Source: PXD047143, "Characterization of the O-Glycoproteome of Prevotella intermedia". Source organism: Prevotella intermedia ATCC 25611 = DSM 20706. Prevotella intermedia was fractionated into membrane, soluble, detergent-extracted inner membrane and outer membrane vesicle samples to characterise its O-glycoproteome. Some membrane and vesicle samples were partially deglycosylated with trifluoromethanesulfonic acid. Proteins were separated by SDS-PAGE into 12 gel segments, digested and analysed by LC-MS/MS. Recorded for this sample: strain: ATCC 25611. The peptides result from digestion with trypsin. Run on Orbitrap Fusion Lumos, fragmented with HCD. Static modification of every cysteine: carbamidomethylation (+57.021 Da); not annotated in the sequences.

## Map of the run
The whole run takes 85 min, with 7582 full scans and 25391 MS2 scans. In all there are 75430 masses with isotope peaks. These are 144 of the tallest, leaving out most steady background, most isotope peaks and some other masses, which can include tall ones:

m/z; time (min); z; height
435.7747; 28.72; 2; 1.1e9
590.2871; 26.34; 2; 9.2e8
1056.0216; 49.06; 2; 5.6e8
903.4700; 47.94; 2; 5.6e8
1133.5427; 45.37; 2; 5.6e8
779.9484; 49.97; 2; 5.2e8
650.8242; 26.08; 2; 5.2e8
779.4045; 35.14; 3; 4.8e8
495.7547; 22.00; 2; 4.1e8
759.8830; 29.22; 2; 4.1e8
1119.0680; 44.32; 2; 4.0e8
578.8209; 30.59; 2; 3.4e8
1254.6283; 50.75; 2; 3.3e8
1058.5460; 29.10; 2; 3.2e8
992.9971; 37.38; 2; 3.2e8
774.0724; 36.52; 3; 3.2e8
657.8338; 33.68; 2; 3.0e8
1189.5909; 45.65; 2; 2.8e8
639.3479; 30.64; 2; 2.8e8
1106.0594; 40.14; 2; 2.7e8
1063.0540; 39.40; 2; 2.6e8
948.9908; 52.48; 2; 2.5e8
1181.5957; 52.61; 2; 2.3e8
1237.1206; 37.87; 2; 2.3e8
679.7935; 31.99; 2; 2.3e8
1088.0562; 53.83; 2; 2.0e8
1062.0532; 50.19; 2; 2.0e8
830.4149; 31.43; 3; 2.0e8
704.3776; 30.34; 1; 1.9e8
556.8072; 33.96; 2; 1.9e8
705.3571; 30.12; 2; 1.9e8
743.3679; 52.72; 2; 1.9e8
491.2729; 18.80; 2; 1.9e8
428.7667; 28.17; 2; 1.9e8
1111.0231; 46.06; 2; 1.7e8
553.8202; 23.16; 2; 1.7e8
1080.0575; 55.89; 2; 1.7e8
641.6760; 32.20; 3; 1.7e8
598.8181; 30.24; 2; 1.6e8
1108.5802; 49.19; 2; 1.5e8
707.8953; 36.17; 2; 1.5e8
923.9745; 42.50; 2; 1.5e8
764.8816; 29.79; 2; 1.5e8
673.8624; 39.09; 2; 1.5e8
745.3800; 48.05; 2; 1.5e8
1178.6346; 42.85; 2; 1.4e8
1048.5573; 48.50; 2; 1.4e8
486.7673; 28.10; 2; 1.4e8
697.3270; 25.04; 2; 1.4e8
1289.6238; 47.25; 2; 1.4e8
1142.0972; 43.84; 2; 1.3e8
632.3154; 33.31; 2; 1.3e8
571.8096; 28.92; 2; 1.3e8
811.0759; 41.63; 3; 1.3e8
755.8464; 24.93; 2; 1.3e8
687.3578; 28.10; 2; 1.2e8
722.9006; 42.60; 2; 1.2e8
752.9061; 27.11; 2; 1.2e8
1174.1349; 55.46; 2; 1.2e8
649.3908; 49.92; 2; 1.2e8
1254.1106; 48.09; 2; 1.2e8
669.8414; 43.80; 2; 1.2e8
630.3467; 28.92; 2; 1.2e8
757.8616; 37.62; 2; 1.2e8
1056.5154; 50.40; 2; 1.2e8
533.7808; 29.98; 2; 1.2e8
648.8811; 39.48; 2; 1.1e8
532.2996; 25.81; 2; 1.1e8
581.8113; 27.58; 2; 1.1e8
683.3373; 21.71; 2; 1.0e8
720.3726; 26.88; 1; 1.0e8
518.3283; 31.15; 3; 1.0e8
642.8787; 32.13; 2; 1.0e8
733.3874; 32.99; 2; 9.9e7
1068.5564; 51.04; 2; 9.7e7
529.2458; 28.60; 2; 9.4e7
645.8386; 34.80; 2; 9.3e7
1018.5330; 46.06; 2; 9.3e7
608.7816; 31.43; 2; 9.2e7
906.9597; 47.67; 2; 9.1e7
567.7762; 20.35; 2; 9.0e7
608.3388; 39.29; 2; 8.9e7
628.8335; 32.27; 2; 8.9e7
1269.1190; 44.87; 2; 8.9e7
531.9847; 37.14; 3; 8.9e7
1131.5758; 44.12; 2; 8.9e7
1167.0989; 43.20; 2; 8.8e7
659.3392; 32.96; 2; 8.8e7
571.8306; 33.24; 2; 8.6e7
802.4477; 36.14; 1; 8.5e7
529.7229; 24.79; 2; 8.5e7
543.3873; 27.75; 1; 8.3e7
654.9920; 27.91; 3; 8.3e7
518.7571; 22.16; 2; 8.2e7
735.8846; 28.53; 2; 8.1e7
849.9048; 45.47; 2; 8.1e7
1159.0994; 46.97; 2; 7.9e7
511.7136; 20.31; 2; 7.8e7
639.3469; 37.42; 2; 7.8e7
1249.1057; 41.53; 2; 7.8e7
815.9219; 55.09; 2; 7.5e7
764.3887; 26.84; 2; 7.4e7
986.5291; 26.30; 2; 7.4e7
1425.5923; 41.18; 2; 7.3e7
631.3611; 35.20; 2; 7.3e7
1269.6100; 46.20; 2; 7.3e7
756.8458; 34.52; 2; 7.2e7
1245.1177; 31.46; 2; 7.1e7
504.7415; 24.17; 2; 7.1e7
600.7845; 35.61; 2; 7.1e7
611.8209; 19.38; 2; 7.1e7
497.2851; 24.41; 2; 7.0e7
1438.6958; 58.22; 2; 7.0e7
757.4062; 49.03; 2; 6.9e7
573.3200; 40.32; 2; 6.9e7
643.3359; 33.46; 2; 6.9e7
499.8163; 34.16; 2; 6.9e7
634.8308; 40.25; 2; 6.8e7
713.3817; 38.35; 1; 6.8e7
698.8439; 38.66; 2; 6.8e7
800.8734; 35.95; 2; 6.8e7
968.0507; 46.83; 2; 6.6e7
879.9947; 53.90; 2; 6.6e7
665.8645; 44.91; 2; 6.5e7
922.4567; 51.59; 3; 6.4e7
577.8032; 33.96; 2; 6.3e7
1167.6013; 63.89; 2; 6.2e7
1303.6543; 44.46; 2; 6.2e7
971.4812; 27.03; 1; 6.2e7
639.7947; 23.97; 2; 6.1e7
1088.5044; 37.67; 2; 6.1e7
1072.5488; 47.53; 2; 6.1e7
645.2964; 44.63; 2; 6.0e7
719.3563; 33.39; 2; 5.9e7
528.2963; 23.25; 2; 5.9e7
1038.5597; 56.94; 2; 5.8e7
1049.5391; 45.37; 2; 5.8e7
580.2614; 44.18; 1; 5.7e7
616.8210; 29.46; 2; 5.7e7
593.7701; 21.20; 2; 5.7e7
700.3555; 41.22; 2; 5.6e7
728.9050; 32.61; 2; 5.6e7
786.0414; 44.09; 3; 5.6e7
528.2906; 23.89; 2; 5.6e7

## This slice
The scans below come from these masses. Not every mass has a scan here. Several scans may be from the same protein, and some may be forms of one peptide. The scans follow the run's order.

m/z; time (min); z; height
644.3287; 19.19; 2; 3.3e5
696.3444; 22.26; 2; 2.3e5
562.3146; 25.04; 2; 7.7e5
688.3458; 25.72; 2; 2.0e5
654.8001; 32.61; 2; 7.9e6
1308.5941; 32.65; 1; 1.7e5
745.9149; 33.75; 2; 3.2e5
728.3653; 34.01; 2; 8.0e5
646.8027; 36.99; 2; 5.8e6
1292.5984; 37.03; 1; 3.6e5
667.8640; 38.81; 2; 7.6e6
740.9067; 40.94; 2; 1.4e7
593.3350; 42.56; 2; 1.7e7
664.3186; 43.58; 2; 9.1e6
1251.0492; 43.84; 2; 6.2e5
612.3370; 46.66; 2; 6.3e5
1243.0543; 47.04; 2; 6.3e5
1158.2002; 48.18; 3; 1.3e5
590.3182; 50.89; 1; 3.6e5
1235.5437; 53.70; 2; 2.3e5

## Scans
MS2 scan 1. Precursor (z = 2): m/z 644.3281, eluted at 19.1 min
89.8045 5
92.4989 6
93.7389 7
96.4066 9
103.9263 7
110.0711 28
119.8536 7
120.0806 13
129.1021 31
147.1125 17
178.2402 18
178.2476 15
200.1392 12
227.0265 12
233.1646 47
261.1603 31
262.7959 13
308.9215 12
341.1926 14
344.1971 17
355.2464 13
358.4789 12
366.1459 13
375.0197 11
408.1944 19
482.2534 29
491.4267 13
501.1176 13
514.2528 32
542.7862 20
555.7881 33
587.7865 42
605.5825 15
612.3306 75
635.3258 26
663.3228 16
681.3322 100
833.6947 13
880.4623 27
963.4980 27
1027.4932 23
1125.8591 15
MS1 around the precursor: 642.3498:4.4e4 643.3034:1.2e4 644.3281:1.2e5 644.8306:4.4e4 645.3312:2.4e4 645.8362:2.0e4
Proposed sequence: LFM[Oxidation]AKPNEGHK (99%)
Fragment ions: y6 681.33 | precursor-CH4SO^2+ 612.33 | a2 233.16 | y10^2+ 587.79 | y10-CH4SO^2+ 555.79 | y9^2+ 514.25 | b2 261.16 | y1-H2O 129.10 | y9-CH4SO^2+ 482.25 | imm. H 110.07 | y9-CH4SO 963.50 | y8 880.46 | precursor-H2O^2+ 635.33 | y9 1027.49 | b3 408.19 | y1 147.11 | b3-CH4SO 344.20 | y6-H2O 663.32 | y3 341.19 | imm. F 120.08 | int. FM[Oxidation]A 366.15 | int. AK 200.14

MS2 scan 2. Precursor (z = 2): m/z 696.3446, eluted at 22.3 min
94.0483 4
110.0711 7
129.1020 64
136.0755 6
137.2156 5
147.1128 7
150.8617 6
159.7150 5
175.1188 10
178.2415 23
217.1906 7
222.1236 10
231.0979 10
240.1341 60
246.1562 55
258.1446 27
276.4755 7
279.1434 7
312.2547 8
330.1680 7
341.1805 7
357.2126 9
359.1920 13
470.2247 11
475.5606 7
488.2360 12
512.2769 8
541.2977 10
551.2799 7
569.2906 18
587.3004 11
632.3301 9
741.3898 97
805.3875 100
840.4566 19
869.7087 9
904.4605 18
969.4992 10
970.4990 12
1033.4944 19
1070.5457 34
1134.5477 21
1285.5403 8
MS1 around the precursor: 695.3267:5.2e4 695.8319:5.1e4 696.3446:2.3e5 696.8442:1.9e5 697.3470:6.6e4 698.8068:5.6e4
Proposed sequence: EKTEVPTM[Oxidation]VDAR (99%)
Fragment ions: y7 805.39 | y7-CH4SO 741.39 | b2-H2O 240.13 | y2 246.16 | y10-CH4SO 1070.55 | b2 258.14 | y10 1134.55 | y9 1033.49 | y8-CH4SO 840.46 | y8 904.46 | b5-H2O 569.29 | b3 359.19 | b4 488.24 | y9-CH4SO 13C 970.50 | b4-H2O 470.22 | b5 587.30 | y1 175.12 | y9-CH4SO 969.50 | int. TE 231.10 | b3-H2O 341.18 | int. TEV 330.17

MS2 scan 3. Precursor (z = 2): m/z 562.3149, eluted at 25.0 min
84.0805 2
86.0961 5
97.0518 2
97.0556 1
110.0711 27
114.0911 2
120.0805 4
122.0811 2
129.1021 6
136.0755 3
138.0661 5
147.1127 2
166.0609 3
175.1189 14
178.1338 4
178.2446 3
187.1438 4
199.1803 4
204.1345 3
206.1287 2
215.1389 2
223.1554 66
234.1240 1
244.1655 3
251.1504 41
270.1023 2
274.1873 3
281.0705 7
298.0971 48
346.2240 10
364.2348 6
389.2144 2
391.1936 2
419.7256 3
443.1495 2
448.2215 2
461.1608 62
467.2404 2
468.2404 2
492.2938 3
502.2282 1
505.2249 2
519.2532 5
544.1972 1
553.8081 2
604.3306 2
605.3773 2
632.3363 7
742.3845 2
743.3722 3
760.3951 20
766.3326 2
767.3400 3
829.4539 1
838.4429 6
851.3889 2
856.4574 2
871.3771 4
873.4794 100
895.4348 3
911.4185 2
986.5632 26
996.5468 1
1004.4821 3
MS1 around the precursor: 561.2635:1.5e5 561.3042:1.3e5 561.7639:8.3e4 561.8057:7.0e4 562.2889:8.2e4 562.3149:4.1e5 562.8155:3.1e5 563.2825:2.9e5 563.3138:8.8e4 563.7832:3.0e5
Proposed sequence: HIIQIQTDR (99%)
Fragment ions: y7 873.48 | a2 223.16 | b2 251.15 | imm. H 110.07 | y8 986.56 | y6 760.40 | y1 175.12 | b3-H2O 346.22 | y5 632.34 | b3 364.23 | y4 519.25 | imm. L/I 86.10 | b4 492.29 | y6-NH3 743.37 | y3 391.19 | y7-NH3 856.46 | b5 605.38 | y6-H2O 742.38 | y4-NH3 502.23

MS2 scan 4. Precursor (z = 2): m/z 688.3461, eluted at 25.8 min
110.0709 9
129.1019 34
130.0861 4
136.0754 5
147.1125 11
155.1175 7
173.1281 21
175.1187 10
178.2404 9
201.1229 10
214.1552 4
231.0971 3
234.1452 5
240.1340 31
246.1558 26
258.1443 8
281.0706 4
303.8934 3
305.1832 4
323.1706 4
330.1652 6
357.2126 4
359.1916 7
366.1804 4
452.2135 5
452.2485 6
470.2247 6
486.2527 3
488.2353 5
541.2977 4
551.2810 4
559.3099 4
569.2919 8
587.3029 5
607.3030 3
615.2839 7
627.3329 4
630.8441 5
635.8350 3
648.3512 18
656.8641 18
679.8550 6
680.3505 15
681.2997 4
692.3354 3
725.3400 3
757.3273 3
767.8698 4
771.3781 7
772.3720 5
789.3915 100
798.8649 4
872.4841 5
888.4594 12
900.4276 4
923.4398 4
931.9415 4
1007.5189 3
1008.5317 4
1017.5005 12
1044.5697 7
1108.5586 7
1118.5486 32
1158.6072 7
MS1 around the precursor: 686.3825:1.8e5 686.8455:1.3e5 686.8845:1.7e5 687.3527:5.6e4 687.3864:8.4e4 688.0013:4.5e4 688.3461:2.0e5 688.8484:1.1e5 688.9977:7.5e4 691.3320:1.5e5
Compared with scan 2, the neutral mass is about 16.00 Da lighter. Shared peaks include scan 2's b2, b3, b4, b5, y1 and y2. Moved by the same mass: that scan's y7 to 789.39, y8 to 888.46, y9 to 1017.50, y10 to 1118.55.
Proposed sequence: EKTEVPTMVDAR (99%)
Fragment ions: y7 789.39 | y10 1118.55 | b2-H2O 240.13 | y2 246.16 | y9 1017.50 | y8 888.46 | y1 175.12 | b2 258.14 | b5-H2O 569.29 | int. PTMVDA 615.28 | b3 359.19 | y7-H2O 771.38 | int. TEV 330.17 | b4-H2O 470.22 | y7-NH3 772.37 | b4 488.24 | b5 587.30 | a5 559.31 | y6 692.34 | int. TE 231.10

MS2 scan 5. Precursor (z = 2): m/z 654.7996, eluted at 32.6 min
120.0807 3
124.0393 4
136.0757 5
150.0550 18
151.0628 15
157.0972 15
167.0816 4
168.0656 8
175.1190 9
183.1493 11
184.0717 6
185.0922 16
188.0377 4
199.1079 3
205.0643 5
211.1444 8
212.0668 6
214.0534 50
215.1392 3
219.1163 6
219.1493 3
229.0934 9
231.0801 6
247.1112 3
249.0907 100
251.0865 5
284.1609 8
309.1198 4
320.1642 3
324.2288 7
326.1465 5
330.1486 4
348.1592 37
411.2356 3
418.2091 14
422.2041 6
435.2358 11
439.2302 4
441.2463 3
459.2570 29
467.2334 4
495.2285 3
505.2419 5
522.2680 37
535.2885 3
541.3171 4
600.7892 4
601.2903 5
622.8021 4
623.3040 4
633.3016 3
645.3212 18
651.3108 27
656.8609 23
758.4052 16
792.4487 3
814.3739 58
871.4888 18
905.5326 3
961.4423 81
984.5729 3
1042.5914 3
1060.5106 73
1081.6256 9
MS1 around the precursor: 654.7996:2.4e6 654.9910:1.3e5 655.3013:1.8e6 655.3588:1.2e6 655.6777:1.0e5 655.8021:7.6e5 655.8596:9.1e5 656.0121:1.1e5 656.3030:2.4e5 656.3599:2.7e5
Proposed sequence: TM[Oxidation]VFYESPYR (99%)
Fragment ions: b2 249.09 | y7 961.44 | y8 1060.51 | y6 814.37 | y4 522.27 | b3 348.16 | y5 651.31 | b2-CH4SO 185.09 | y3-NH3 418.21 | y3 435.24 | y1 175.12 | b3-CH4SO 284.16 | int. M[Oxidation]V-CO 219.12 | b2-H2O 231.08 | y4-NH3 505.24 | imm. Y 136.08 | precursor-CH4SO^2+ 13C 623.30 | b3-H2O 330.15 | a4 467.23 | precursor-CH4SO^2+ 622.80 | int. M[Oxidation]V 247.11 | b4 495.23 | a3 320.16 | y5-H2O 633.30 | imm. F 120.08

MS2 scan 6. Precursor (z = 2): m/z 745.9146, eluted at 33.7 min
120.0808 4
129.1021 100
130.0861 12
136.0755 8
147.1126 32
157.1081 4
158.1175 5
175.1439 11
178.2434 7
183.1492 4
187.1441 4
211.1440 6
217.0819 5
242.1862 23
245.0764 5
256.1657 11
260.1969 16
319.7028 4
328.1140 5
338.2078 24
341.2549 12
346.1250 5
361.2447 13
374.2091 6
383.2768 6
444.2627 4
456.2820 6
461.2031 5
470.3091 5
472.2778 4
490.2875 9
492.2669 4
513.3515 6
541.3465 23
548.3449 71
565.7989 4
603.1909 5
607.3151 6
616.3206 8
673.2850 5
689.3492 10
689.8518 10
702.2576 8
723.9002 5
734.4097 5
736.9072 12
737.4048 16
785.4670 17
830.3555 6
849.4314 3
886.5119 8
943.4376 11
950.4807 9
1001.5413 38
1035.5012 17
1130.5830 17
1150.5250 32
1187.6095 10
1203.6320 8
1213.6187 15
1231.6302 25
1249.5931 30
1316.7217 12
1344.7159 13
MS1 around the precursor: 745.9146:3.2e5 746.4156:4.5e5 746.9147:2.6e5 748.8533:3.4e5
Proposed sequence: RIISAPFTDETIK (99%)
Fragment ions: y1-H2O 129.10 | b9 1001.54 | y1 147.11 | b11 1231.63 | b5 541.35 | y2-H2O 242.19 | b10 1130.58 | b7 785.47 | precursor-NH3^2+ 737.40 | y2 260.20 | b11-H2O 1213.62 | b12 1344.72 | y3 361.24 | y1-NH3 130.09 | y12-H2O 1316.72 | precursor-H2O^2+ 736.91 | y4 490.29 | y8 950.48 | b11^2+ 616.32 | b8 886.51 | y11-H2O 1203.63 | b11-H2O^2+ 607.32 | a5 513.35 | b3 383.28 | int. TDE 346.13 | int. TDE-H2O 328.11 | int. TD 217.08 | b4 470.31 | int. DE 245.08 | int. PFTD 461.20 | b9-H2O^2+ 492.27 | b10^2+ 565.80 | b6^2+ 319.70 | imm. F 120.08 | y4-H2O 472.28

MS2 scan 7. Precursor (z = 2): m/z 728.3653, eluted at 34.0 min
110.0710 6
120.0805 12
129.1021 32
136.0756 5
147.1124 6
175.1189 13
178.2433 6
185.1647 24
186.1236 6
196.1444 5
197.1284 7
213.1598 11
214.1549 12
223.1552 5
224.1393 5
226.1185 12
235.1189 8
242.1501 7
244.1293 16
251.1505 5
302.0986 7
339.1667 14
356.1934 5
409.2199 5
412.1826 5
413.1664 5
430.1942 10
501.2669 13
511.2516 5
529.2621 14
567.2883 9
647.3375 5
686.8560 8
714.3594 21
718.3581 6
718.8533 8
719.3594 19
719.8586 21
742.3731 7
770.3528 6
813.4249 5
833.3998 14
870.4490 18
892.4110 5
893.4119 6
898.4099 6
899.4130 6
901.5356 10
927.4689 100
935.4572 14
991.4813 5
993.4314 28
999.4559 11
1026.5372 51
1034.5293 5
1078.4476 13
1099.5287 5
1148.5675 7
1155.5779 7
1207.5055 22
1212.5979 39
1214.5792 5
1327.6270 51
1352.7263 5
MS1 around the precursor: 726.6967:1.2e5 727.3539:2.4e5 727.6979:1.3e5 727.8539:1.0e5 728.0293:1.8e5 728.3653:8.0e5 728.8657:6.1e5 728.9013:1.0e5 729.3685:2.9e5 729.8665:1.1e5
Proposed sequence: KDGEVGGVFSSAFR (99%)
Fragment ions: y9 927.47 | y10 1026.54 | y13 1327.63 | y12 1212.60 | y6 714.36 | precursor-NH3^2+ 719.86 | precursor-H2O^2+ 719.36 | y8 870.45 | b2 244.13 | b5 529.26 | y1 175.12 | a5 501.27 | imm. F 120.08 | b2-H2O 226.12 | b4 430.19 | y5 567.29 | int. DGE 302.10 | y11 1155.58 | b8 742.37 | b4-H2O 412.18 | y7 813.42 | b5-H2O 511.25 | b4-NH3 413.17
Likely interfering peptide: QLNVTQM[Oxidation]DVFSR, charge 2, m/z 727.36; its peaks: b2 242.15 | b3 356.19 | y3 409.22 | y6 770.35 | y7 898.41 | y8 999.46

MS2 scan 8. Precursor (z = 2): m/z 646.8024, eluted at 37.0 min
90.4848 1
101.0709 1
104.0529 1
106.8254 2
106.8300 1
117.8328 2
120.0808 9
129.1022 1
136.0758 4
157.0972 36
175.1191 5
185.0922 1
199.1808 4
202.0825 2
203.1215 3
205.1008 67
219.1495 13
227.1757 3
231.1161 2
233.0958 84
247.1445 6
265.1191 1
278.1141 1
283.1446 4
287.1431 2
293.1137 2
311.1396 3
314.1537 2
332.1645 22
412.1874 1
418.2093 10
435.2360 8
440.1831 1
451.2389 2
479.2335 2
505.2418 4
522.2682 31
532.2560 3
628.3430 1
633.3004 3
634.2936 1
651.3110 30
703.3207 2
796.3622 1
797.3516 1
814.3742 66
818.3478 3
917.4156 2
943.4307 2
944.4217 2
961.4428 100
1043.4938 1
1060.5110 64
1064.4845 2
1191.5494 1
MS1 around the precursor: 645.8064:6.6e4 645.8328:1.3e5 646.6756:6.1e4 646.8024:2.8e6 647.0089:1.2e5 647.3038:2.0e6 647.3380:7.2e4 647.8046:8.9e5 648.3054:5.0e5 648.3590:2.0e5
Against scan 5, this peptide measures about 15.99 Da lighter. The peaks in common include that scan's y1, y3, y4, y5, y6, y7 and y8. Moved by the same mass: scan 5's b2 to 233.10, b3 to 332.16, b4 to 479.23.
Proposed sequence: TMVFYESPYR (99%)
Fragment ions: y7 961.44 | b2 233.10 | a2 205.10 | y6 814.37 | y8 1060.51 | int. SP-CO 157.10 | y4 522.27 | y5 651.31 | b3 332.16 | int. VF-CO 219.15 | y3-NH3 418.21 | imm. F 120.08 | y3 435.24 | int. VF 247.14 | y1 175.12 | y4-NH3 505.24 | imm. Y 136.08 | int. FY-CO 283.14 | int. MV-CO 203.12 | y5-H2O 633.30 | int. FY 311.14 | int. MV 231.12 | y7-NH3 944.42 | b4 479.23 | a4 451.24 | int. YE 293.11 | y7-H2O 943.43 | b3-H2O 314.15 | imm. M 104.05 | y9 1191.55 | int. SP 185.09 | y6-NH3 797.35 | int. YE-CO 265.12 | y8-NH3 1043.49 | y6-H2O 796.36 | int. FYE 440.18

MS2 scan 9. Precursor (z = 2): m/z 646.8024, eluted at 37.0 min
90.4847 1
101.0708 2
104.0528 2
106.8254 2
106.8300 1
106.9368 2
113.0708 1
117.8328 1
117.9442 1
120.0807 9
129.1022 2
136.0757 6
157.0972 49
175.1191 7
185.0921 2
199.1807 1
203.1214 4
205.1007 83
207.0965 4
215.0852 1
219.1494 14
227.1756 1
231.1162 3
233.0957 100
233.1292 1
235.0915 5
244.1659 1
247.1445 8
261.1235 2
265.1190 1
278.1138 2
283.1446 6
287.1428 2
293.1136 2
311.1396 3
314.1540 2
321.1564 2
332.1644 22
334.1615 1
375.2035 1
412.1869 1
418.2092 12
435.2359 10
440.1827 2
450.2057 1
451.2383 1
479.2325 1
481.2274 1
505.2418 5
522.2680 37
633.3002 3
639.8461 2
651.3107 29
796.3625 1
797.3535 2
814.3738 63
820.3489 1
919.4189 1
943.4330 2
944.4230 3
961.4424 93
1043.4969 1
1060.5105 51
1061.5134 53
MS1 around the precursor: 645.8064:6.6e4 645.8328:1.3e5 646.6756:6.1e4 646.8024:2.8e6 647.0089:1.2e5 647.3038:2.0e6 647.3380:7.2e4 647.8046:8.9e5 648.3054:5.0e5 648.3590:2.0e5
Same precursor as scan 8 and at about the same time. The peaks in common include scan 8's b4, y1, y3, y4, y5, y6, y7 and y8.
Proposed sequence: TMVFYESPYR (99%)
Fragment ions: b2 233.10 | y7 961.44 | a2 205.10 | y6 814.37 | y8 13C 1061.51 | y8 1060.51 | int. SP-CO 157.10 | y4 522.27 | y5 651.31 | b3 332.16 | int. VF-CO 219.15 | y3-NH3 418.21 | y3 435.24 | imm. F 120.08 | int. VF 247.14 | y1 175.12 | imm. Y 136.08 | int. FY-CO 283.14 | y4-NH3 505.24 | int. MV-CO 203.12 | y5-H2O 633.30 | int. FY 311.14 | int. MV 231.12 | y7-NH3 944.42 | int. YE 293.11 | y7-H2O 943.43 | int. SP 185.09 | int. FYE 440.18 | y6-NH3 797.35 | b3-H2O 314.15 | imm. M 104.05 | y2-NH3 321.16 | int. PY 261.12 | int. YE-CO 265.12 | b4 479.23 | y6-H2O 796.36 | a4 451.24 | b2-H2O 215.09 | y7^2+ 481.23 | int. PY-CO 233.13

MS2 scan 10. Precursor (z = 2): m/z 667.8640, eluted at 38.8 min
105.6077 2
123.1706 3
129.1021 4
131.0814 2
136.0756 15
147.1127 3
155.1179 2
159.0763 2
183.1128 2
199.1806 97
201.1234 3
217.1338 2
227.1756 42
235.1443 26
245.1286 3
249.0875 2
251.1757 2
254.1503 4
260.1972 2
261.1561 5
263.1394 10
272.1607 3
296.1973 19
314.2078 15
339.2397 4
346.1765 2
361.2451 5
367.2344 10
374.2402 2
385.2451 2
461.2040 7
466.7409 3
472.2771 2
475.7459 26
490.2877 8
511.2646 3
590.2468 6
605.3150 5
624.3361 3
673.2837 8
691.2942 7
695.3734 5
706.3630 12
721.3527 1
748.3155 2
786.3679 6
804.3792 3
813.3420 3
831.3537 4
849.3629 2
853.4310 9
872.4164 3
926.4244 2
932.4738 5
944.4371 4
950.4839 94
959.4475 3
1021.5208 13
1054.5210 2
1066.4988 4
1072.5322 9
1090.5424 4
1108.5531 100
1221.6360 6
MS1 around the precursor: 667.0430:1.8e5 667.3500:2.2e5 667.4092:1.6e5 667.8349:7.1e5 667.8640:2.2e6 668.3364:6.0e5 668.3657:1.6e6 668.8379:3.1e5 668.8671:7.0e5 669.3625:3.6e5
Compared with scan 6, this peptide measures about 156.10 Da lighter. Shared peaks include that scan's y1, y2, y3, y4 and y8. Shifted by that mass: scan 6's b3 to 227.18 (b2 here), b4 to 314.21 (b3 here), b5 to 385.25 (b4 here).
Proposed sequence: IISAPFTDETIK (99%)
Fragment ions: y10 1108.55 | a2 199.18 | y8 950.48 | b2 227.18 | y8^2+ 475.75 | b3-H2O 296.20 | b3 314.21 | y9 1021.52 | y6 706.36 | b4-H2O 367.23 | y7 853.43 | y4 490.29 | int. PFTDET 691.29 | int. PFTD 461.20 | int. PFTDE 590.25 | y11 1221.64 | y5 605.32 | y8-H2O 932.47 | y3 361.25 | y10-H2O 1090.54 | int. ISA-H2O 254.15 | y1-H2O 129.10 | int. IS 201.12 | y1 147.11 | y9^2+ 511.26 | int. PF 245.13 | y8-H2O^2+ 466.74 | int. ISA 272.16 | int. PF-CO 217.13 | int. PFT 346.18 | int. IS-H2O 183.11 | b4 385.25 | y4-H2O 472.28 | int. SA-CO 131.08 | y2 260.20 | int. SA 159.08

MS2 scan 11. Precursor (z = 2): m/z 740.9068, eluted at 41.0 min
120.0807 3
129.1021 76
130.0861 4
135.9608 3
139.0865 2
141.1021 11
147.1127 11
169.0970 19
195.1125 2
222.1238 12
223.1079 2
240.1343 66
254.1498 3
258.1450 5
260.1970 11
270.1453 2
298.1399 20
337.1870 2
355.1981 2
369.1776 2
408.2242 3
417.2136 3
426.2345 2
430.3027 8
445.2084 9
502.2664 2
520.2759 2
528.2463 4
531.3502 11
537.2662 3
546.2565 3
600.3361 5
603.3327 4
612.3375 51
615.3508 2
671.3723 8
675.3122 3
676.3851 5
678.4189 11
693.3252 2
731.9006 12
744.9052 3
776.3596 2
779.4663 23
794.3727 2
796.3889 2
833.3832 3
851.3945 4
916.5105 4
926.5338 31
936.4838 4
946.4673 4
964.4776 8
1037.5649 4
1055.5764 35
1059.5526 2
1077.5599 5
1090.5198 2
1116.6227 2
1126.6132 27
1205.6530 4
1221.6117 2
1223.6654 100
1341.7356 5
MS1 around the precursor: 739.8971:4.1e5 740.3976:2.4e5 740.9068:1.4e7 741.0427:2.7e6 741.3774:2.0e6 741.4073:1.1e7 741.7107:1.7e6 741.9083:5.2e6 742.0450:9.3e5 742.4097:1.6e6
Proposed sequence: EKPAEFTFTGLLK (99%)
Fragment ions: y11 1223.67 | y1-H2O 129.10 | b2-H2O 240.13 | y11^2+ 612.34 | y9 1055.58 | y8 926.53 | y10 1126.61 | y7 779.47 | int. PAE 298.14 | int. PA 169.10 | precursor-H2O^2+ 731.90 | y1 147.11 | y2 260.20 | int. PA-CO 141.10 | y6 678.42 | y5 531.35 | int. PAEF 445.21 | y4 430.30 | y12^2+ 676.39 | b2 258.15 | y1-NH3 130.09 | y11-H2O^2+ 603.33 | y11-H2O 1205.65 | y9-H2O 1037.56 | b10-NH3^2+ 546.26 | imm. F 120.08 | b4-H2O 408.22 | b5-H2O 537.27 | b11 1221.61 | b4 426.23 | int. PAEFTF 693.33 | b3 355.20 | b3-H2O 337.19 | b10-H2O 1090.52

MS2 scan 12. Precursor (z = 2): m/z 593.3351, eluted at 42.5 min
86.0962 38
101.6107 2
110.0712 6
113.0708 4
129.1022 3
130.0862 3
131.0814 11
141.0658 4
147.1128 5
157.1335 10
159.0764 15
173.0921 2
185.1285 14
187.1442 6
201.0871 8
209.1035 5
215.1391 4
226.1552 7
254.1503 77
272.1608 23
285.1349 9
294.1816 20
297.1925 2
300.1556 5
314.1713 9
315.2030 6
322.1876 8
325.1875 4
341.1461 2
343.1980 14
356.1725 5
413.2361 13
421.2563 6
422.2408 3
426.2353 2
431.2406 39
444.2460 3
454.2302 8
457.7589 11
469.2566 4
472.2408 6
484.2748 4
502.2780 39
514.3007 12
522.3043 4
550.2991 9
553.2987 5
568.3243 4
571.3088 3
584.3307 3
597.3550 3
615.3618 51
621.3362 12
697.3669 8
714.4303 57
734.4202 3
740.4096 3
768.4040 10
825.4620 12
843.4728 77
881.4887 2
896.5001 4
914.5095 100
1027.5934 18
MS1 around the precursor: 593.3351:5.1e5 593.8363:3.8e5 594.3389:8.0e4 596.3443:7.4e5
Proposed sequence: GTLAEVLAHFK (99%)
Fragment ions: y8 914.51 | b3-H2O 254.15 | y7 843.47 | y6 714.43 | y5 615.36 | y3 431.24 | y4 502.28 | imm. L/I 86.10 | b3 272.16 | y2 294.18 | y9 1027.59 | b2 159.08 | int. LA 185.13 | b4 343.20 | y7-H2O^2+ 413.24 | y7-H2O 825.46 | y9^2+ 514.30 | a2 131.08 | y8^2+ 457.76 | int. LA-CO 157.13 | int. HF 285.13 | int. LAE 314.17 | int. LAH 322.19 | b5-H2O 454.23 | int. AE 201.09 | int. TL-CO 187.14 | imm. H 110.07 | a4 315.20 | b5 472.24 | int. VLAH 421.26 | b6-H2O 553.30 | y1 147.11 | int. AHF 356.17 | int. AH 209.10 | int. AEV 300.16 | int. LAHF 469.26 | y8-H2O 896.50 | b4-H2O 325.19 | b2-H2O 141.07 | int. TL 215.14 | a5 444.25 | precursor-H2O^2+ 584.33 | b6 571.31 | y7^2+ 422.24 | y1-H2O 129.10 | y1-NH3 130.09 | int. AE-CO 173.09

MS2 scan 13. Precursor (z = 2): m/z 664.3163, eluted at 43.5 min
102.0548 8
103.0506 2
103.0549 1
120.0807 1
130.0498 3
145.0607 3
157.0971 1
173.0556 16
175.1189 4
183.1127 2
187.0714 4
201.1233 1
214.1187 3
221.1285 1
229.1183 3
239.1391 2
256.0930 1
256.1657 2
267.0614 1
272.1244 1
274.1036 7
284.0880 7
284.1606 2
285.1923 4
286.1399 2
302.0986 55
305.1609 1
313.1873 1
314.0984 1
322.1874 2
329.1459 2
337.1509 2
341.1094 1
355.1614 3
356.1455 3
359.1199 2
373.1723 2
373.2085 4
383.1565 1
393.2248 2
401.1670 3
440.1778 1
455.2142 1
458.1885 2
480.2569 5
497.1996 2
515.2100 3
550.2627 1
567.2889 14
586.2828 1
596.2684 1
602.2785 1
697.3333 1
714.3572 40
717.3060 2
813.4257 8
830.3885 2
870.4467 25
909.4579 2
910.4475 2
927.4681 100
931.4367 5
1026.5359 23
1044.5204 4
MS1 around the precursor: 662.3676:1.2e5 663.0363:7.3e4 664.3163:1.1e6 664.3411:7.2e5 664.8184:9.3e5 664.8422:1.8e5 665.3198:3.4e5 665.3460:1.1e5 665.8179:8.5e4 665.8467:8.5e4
Compared with scan 7, the neutral mass is about 128.10 Da lighter. Shared peaks include that scan's y1, y5, y6, y7, y8, y9 and y10. Shifted by that mass: scan 7's b4 to 302.10 (b3 here), b5 to 401.17 (b4 here).
Proposed sequence: DGEVGGVFSSAFR (99%)
Fragment ions: y9 927.47 | b3 302.10 | y6 714.36 | y8 870.45 | y10 1026.54 | b2 173.06 | y5 567.29 | y7 813.43 | imm. E 102.05 | b3-H2O 284.09 | a3 274.10 | y4 480.26 | int. GE 187.07 | y1 175.12 | b4 401.17 | b6 515.21 | int. VGG 214.12 | a2 145.06 | int. EV 229.12 | b6-H2O 497.20 | a4 373.17 | y9-H2O 909.46 | y2 322.19 | int. GEV 286.14 | y3 393.22 | y9-NH3 910.45 | b5 458.19 | y2-NH3 305.16 | b4-H2O 383.16 | b5-H2O 440.18 | int. EV-CO 201.12 | y6-NH3 697.33 | int. VGGV 313.19 | int. VG 157.10 | b7-H2O 596.27 | y5-NH3 550.26 | imm. F 120.08

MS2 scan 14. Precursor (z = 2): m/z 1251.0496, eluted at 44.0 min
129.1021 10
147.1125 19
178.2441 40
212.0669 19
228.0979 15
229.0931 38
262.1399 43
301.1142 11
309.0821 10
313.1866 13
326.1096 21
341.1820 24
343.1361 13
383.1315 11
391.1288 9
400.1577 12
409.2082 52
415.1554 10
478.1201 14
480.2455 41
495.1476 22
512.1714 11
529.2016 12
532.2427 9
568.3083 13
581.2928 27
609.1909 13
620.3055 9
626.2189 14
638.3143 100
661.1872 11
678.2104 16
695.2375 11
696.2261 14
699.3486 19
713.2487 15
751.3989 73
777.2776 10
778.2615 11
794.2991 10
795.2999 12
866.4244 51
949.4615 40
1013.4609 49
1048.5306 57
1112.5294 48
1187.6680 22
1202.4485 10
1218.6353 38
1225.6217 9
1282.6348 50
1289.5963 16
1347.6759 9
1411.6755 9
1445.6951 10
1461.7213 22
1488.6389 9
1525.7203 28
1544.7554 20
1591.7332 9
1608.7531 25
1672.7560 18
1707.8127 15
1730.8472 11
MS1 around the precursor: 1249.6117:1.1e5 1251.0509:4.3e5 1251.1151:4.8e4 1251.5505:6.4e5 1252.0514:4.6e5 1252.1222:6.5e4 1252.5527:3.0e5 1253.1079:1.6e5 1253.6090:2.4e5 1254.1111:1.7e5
Proposed sequence: NNNGENSVM[Oxidation]NEGIVM[Oxidation]DLGTAFDK (99%)
Fragment ions: y6 638.31 | y7 751.40 | y10-CH4SO 1048.53 | y3 409.21 | y8 866.42 | y12 1282.63 | y9 1013.46 | y10 1112.53 | y2 262.14 | y4 480.25 | y9-CH4SO 949.46 | y12-CH4SO 1218.64 | b2 229.09 | y14 1525.72 | y5 581.29 | y15-CH4SO 1608.75 | y14-CH4SO 1461.72 | b3-NH3 326.11 | b2-NH3 212.07 | y1 147.11 | y15 1672.76 | b7-NH3 713.25 | b6-NH3 626.22 | b3 343.14 | b4 400.16 | b5 529.20 | int. NGE 301.11 | b5-NH3 512.17 | b4-NH3 383.13 | y1-H2O 129.10 | b11-NH3 1202.45 | int. NNGE 415.16 | y13 1411.68 | y6-H2O 620.31 | y11 1225.62 | b14 1488.64 | y13-CH4SO 1347.68 | int. M[Oxidation]NE 391.13

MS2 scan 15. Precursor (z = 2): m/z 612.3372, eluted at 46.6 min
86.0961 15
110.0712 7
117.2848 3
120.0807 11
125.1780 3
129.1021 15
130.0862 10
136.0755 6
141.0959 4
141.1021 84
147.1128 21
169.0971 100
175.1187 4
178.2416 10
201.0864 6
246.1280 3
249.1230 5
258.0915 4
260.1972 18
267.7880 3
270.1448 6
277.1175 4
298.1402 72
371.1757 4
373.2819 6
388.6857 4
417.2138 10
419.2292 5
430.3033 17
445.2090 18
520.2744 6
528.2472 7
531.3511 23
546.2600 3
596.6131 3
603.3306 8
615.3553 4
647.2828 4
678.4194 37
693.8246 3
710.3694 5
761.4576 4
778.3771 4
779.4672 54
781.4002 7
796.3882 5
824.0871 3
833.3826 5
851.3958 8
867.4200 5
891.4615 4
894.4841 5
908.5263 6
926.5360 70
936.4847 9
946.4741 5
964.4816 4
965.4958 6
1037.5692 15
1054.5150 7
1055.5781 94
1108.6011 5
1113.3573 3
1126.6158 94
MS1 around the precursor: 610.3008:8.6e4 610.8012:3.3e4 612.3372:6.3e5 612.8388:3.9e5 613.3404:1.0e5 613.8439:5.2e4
Relative to scan 11, this peptide measures about 257.14 Da lighter. Shared peaks include that scan's y2, y4, y5, y6, y7, y8, y9 and y10. Moved by the same mass: scan 11's b4 to 169.10 (b2 here), b11 to 964.48 (b9 here).
Proposed sequence: PAEFTFTGLLK (99%)
Fragment ions: b2 169.10 | y9 1055.58 | y10 1126.62 | a2 141.10 | b3 298.14 | y8 926.54 | y7 779.47 | y6 678.42 | y5 531.35 | y1 147.11 | b4 445.21 | y2 260.20 | y4 430.30 | y1-H2O 129.10 | imm. L/I 86.10 | y9-H2O 1037.57 | imm. F 120.08 | y1-NH3 130.09 | a4 417.21 | a9 936.48 | precursor-H2O^2+ 603.33 | b8 851.40 | b5-H2O 528.25 | int. AE 201.09 | y8-H2O 908.53 | a3 270.14 | y3 373.28 | b9-H2O 946.47 | b8-H2O 833.38 | y10-H2O 1108.60 | int. FTGL 419.23 | int. FT 249.12 | b9 964.48 | int. EF 277.12 | y7-H2O 761.46 | b5 546.26

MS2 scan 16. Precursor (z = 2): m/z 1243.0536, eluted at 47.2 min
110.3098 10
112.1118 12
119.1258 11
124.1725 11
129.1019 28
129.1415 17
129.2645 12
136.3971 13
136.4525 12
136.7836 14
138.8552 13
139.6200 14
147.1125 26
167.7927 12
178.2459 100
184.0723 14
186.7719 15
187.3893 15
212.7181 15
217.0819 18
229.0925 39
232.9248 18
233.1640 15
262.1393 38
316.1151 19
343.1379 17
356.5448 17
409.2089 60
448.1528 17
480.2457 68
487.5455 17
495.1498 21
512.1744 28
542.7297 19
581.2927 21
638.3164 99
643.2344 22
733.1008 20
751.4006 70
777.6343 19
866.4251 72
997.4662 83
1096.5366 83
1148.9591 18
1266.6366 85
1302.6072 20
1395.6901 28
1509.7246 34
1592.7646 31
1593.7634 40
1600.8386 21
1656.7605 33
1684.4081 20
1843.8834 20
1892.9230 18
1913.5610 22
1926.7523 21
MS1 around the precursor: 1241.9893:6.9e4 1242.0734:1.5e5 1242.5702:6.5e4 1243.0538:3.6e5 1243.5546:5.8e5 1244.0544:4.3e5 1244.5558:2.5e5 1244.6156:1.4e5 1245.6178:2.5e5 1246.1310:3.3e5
Compared with scan 14, this peptide measures about 15.99 Da lighter. The peaks in common include that scan's y1, y2, y3, y4, y5, y6, y7 and y8. Moved by the same mass: that scan's y9 to 997.47, y10 to 1096.54, y12 to 1266.64, y13 to 1395.69, y14 to 1509.72.
Proposed sequence: NNNGENSVM[Oxidation]NEGIVMDLGTAFDK (99%)
Fragment ions: y6 638.32 | y12 1266.64 | y9 997.47 | y10 1096.54 | y8 866.43 | y7 751.40 | y4 480.25 | y3 409.21 | y15-CH4SO 13C 1593.76 | b2 229.09 | y2 262.14 | y14 1509.72 | y15 1656.76 | y15-CH4SO 1592.76 | b5-NH3 512.17 | y1-H2O 129.10 | y13 1395.69 | y1 147.11 | b6 643.23 | y5 581.29 | int. M[Oxidation]NEG 448.15 | b3 343.14

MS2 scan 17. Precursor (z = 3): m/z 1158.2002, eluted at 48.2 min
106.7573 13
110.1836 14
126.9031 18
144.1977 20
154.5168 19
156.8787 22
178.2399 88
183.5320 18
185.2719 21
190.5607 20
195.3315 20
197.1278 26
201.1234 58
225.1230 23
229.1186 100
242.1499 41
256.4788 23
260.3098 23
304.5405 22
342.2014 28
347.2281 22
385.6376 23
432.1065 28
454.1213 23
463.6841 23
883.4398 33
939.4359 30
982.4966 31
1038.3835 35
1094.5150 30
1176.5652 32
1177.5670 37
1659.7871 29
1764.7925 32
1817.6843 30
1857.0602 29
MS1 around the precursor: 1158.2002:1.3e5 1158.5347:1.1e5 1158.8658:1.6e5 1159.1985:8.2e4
Proposed sequence: VEIQSDNGDYFEVVIDSEEQGHVYNVCSIK (90%)
Fragment ions: b2 229.12 | a2 201.12 | y10 13C 1177.57 | y7 883.44 | y10 1176.57 | y15 1764.79 | y8 982.50 | y16^2+ 939.44 | y19-NH3^2+ 1094.52 | b3 342.20 | y3 347.23

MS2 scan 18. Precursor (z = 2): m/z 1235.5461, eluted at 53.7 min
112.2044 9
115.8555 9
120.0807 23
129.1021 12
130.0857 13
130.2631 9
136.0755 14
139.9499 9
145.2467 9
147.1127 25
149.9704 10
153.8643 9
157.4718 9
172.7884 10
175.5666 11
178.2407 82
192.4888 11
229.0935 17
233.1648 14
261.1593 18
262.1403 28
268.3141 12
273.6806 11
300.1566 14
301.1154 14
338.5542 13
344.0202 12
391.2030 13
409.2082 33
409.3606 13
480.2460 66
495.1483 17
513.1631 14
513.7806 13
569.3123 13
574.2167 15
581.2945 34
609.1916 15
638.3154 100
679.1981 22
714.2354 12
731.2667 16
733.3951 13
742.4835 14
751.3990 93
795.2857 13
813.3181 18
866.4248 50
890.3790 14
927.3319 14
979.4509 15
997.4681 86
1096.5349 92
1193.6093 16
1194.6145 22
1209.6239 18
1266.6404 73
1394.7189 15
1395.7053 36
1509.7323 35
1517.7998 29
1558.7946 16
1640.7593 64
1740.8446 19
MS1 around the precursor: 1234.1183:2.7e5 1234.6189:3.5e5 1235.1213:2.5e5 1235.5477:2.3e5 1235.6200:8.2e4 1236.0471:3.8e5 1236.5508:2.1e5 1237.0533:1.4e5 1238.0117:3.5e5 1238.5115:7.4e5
Relative to scan 16, the neutral mass is about 15.01 Da lighter. Recurring here: that scan's y5, y6, y7, y8, y9, y10, y12 and y14.
Proposed sequence: NNN[Deamidated]GENSVMNEGIVMDLGTAFDK (85%)
Fragment ions: y6 638.32 | y7 751.40 | y10 1096.53 | y9 997.47 | y12 1266.64 | y4 480.25 | y15 1640.76 | y8 866.42 | y14 1509.73 | y5 581.29 | y3 409.21 | y2 262.14 | y1 147.11 | imm. F 120.08 | y11 1209.62 | b2 229.09 | b7 731.27 | y9-H2O 979.45 | b5-NH3 513.16 | int. EGI 300.16 | int. GEN 301.12 | y1-NH3 130.09 | y7-H2O 733.40 | b7-NH3 714.24 | y1-H2O 129.10

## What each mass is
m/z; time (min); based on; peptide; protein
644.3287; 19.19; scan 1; LFM[Oxidation]AKPNEGHK; protein acetyllysine N-acetyltransferase (A0A2G8I9W0)
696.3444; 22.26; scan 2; EKTEVPTM[Oxidation]VDAR; a variant or close relative of Biopolymer transporter ExbD (A0A2A6EEP3)
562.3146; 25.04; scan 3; HIIQIQTDR; Biopolymer transporter ExbD (A0A2A6EEP3)
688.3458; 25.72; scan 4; EKTEVPTMVDAR; a variant or close relative of Biopolymer transporter ExbD (A0A2A6EEP3)
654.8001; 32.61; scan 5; TM[Oxidation]VFYESPYR; rsmI
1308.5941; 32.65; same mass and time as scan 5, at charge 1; TM[Oxidation]VFYESPYR; rsmI
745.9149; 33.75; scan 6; RIISAPFTDETIK; Fumarate hydratase (A0A2G8I6S0)
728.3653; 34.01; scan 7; KDGEVGGVFSSAFR; TerD domain-containing protein (A0A2M8MAZ9)
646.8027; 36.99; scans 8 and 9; TMVFYESPYR; rsmI
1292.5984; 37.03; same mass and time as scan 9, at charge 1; TMVFYESPYR; rsmI
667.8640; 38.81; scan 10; IISAPFTDETIK; Fumarate hydratase (A0A2G8I6S0)
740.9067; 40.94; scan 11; EKPAEFTFTGLLK; TerD domain-containing protein (A0A2M8MAZ9)
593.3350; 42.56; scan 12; GTLAEVLAHFK; rsmI
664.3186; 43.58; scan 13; DGEVGGVFSSAFR; TerD domain-containing protein (A0A2M8MAZ9)
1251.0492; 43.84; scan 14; NNNGENSVM[Oxidation]NEGIVM[Oxidation]DLGTAFDK; TerD domain-containing protein (A0A2M8MAZ9)
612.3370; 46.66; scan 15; PAEFTFTGLLK; TerD domain-containing protein (A0A2M8MAZ9)
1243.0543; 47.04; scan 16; NNNGENSVM[Oxidation]NEGIVMDLGTAFDK; TerD domain-containing protein (A0A2M8MAZ9)
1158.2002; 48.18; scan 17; VEIQSDNGDYFEVVIDSEEQGHVYNVCSIK; TerD domain-containing protein (A0A2M8MAZ9)
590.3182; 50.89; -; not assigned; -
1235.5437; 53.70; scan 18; NNN[Deamidated]GENSVMNEGIVMDLGTAFDK; TerD domain-containing protein (A0A2M8MAZ9)

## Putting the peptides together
- Scans 2, 3 and 4: 2 peptides of Biopolymer transporter ExbD (CLI71_08350, A0A2A6EEP3) or of its close relatives.
- Scans 5, 8, 9 and 12: 2 peptides of Ribosomal RNA small subunit methyltransferase I (rsmI, A0AAD1BHR2). These scans cover residues 156-165 and 199-209 of its 242 residues.
- Scans 6 and 10: 2 peptides of Fumarate hydratase (CTI18_09555, A0A2G8I6S0). These scans cover residues 5-17 of its 184 residues.
- Scans 7, 11, 13, 14, 15, 16, 17 and 18: 6 peptides of TerD domain-containing protein (CUB97_09265, A0A2M8MAZ9). These scans cover residues 16-28, 48-61 and 131-183 of its 192 residues.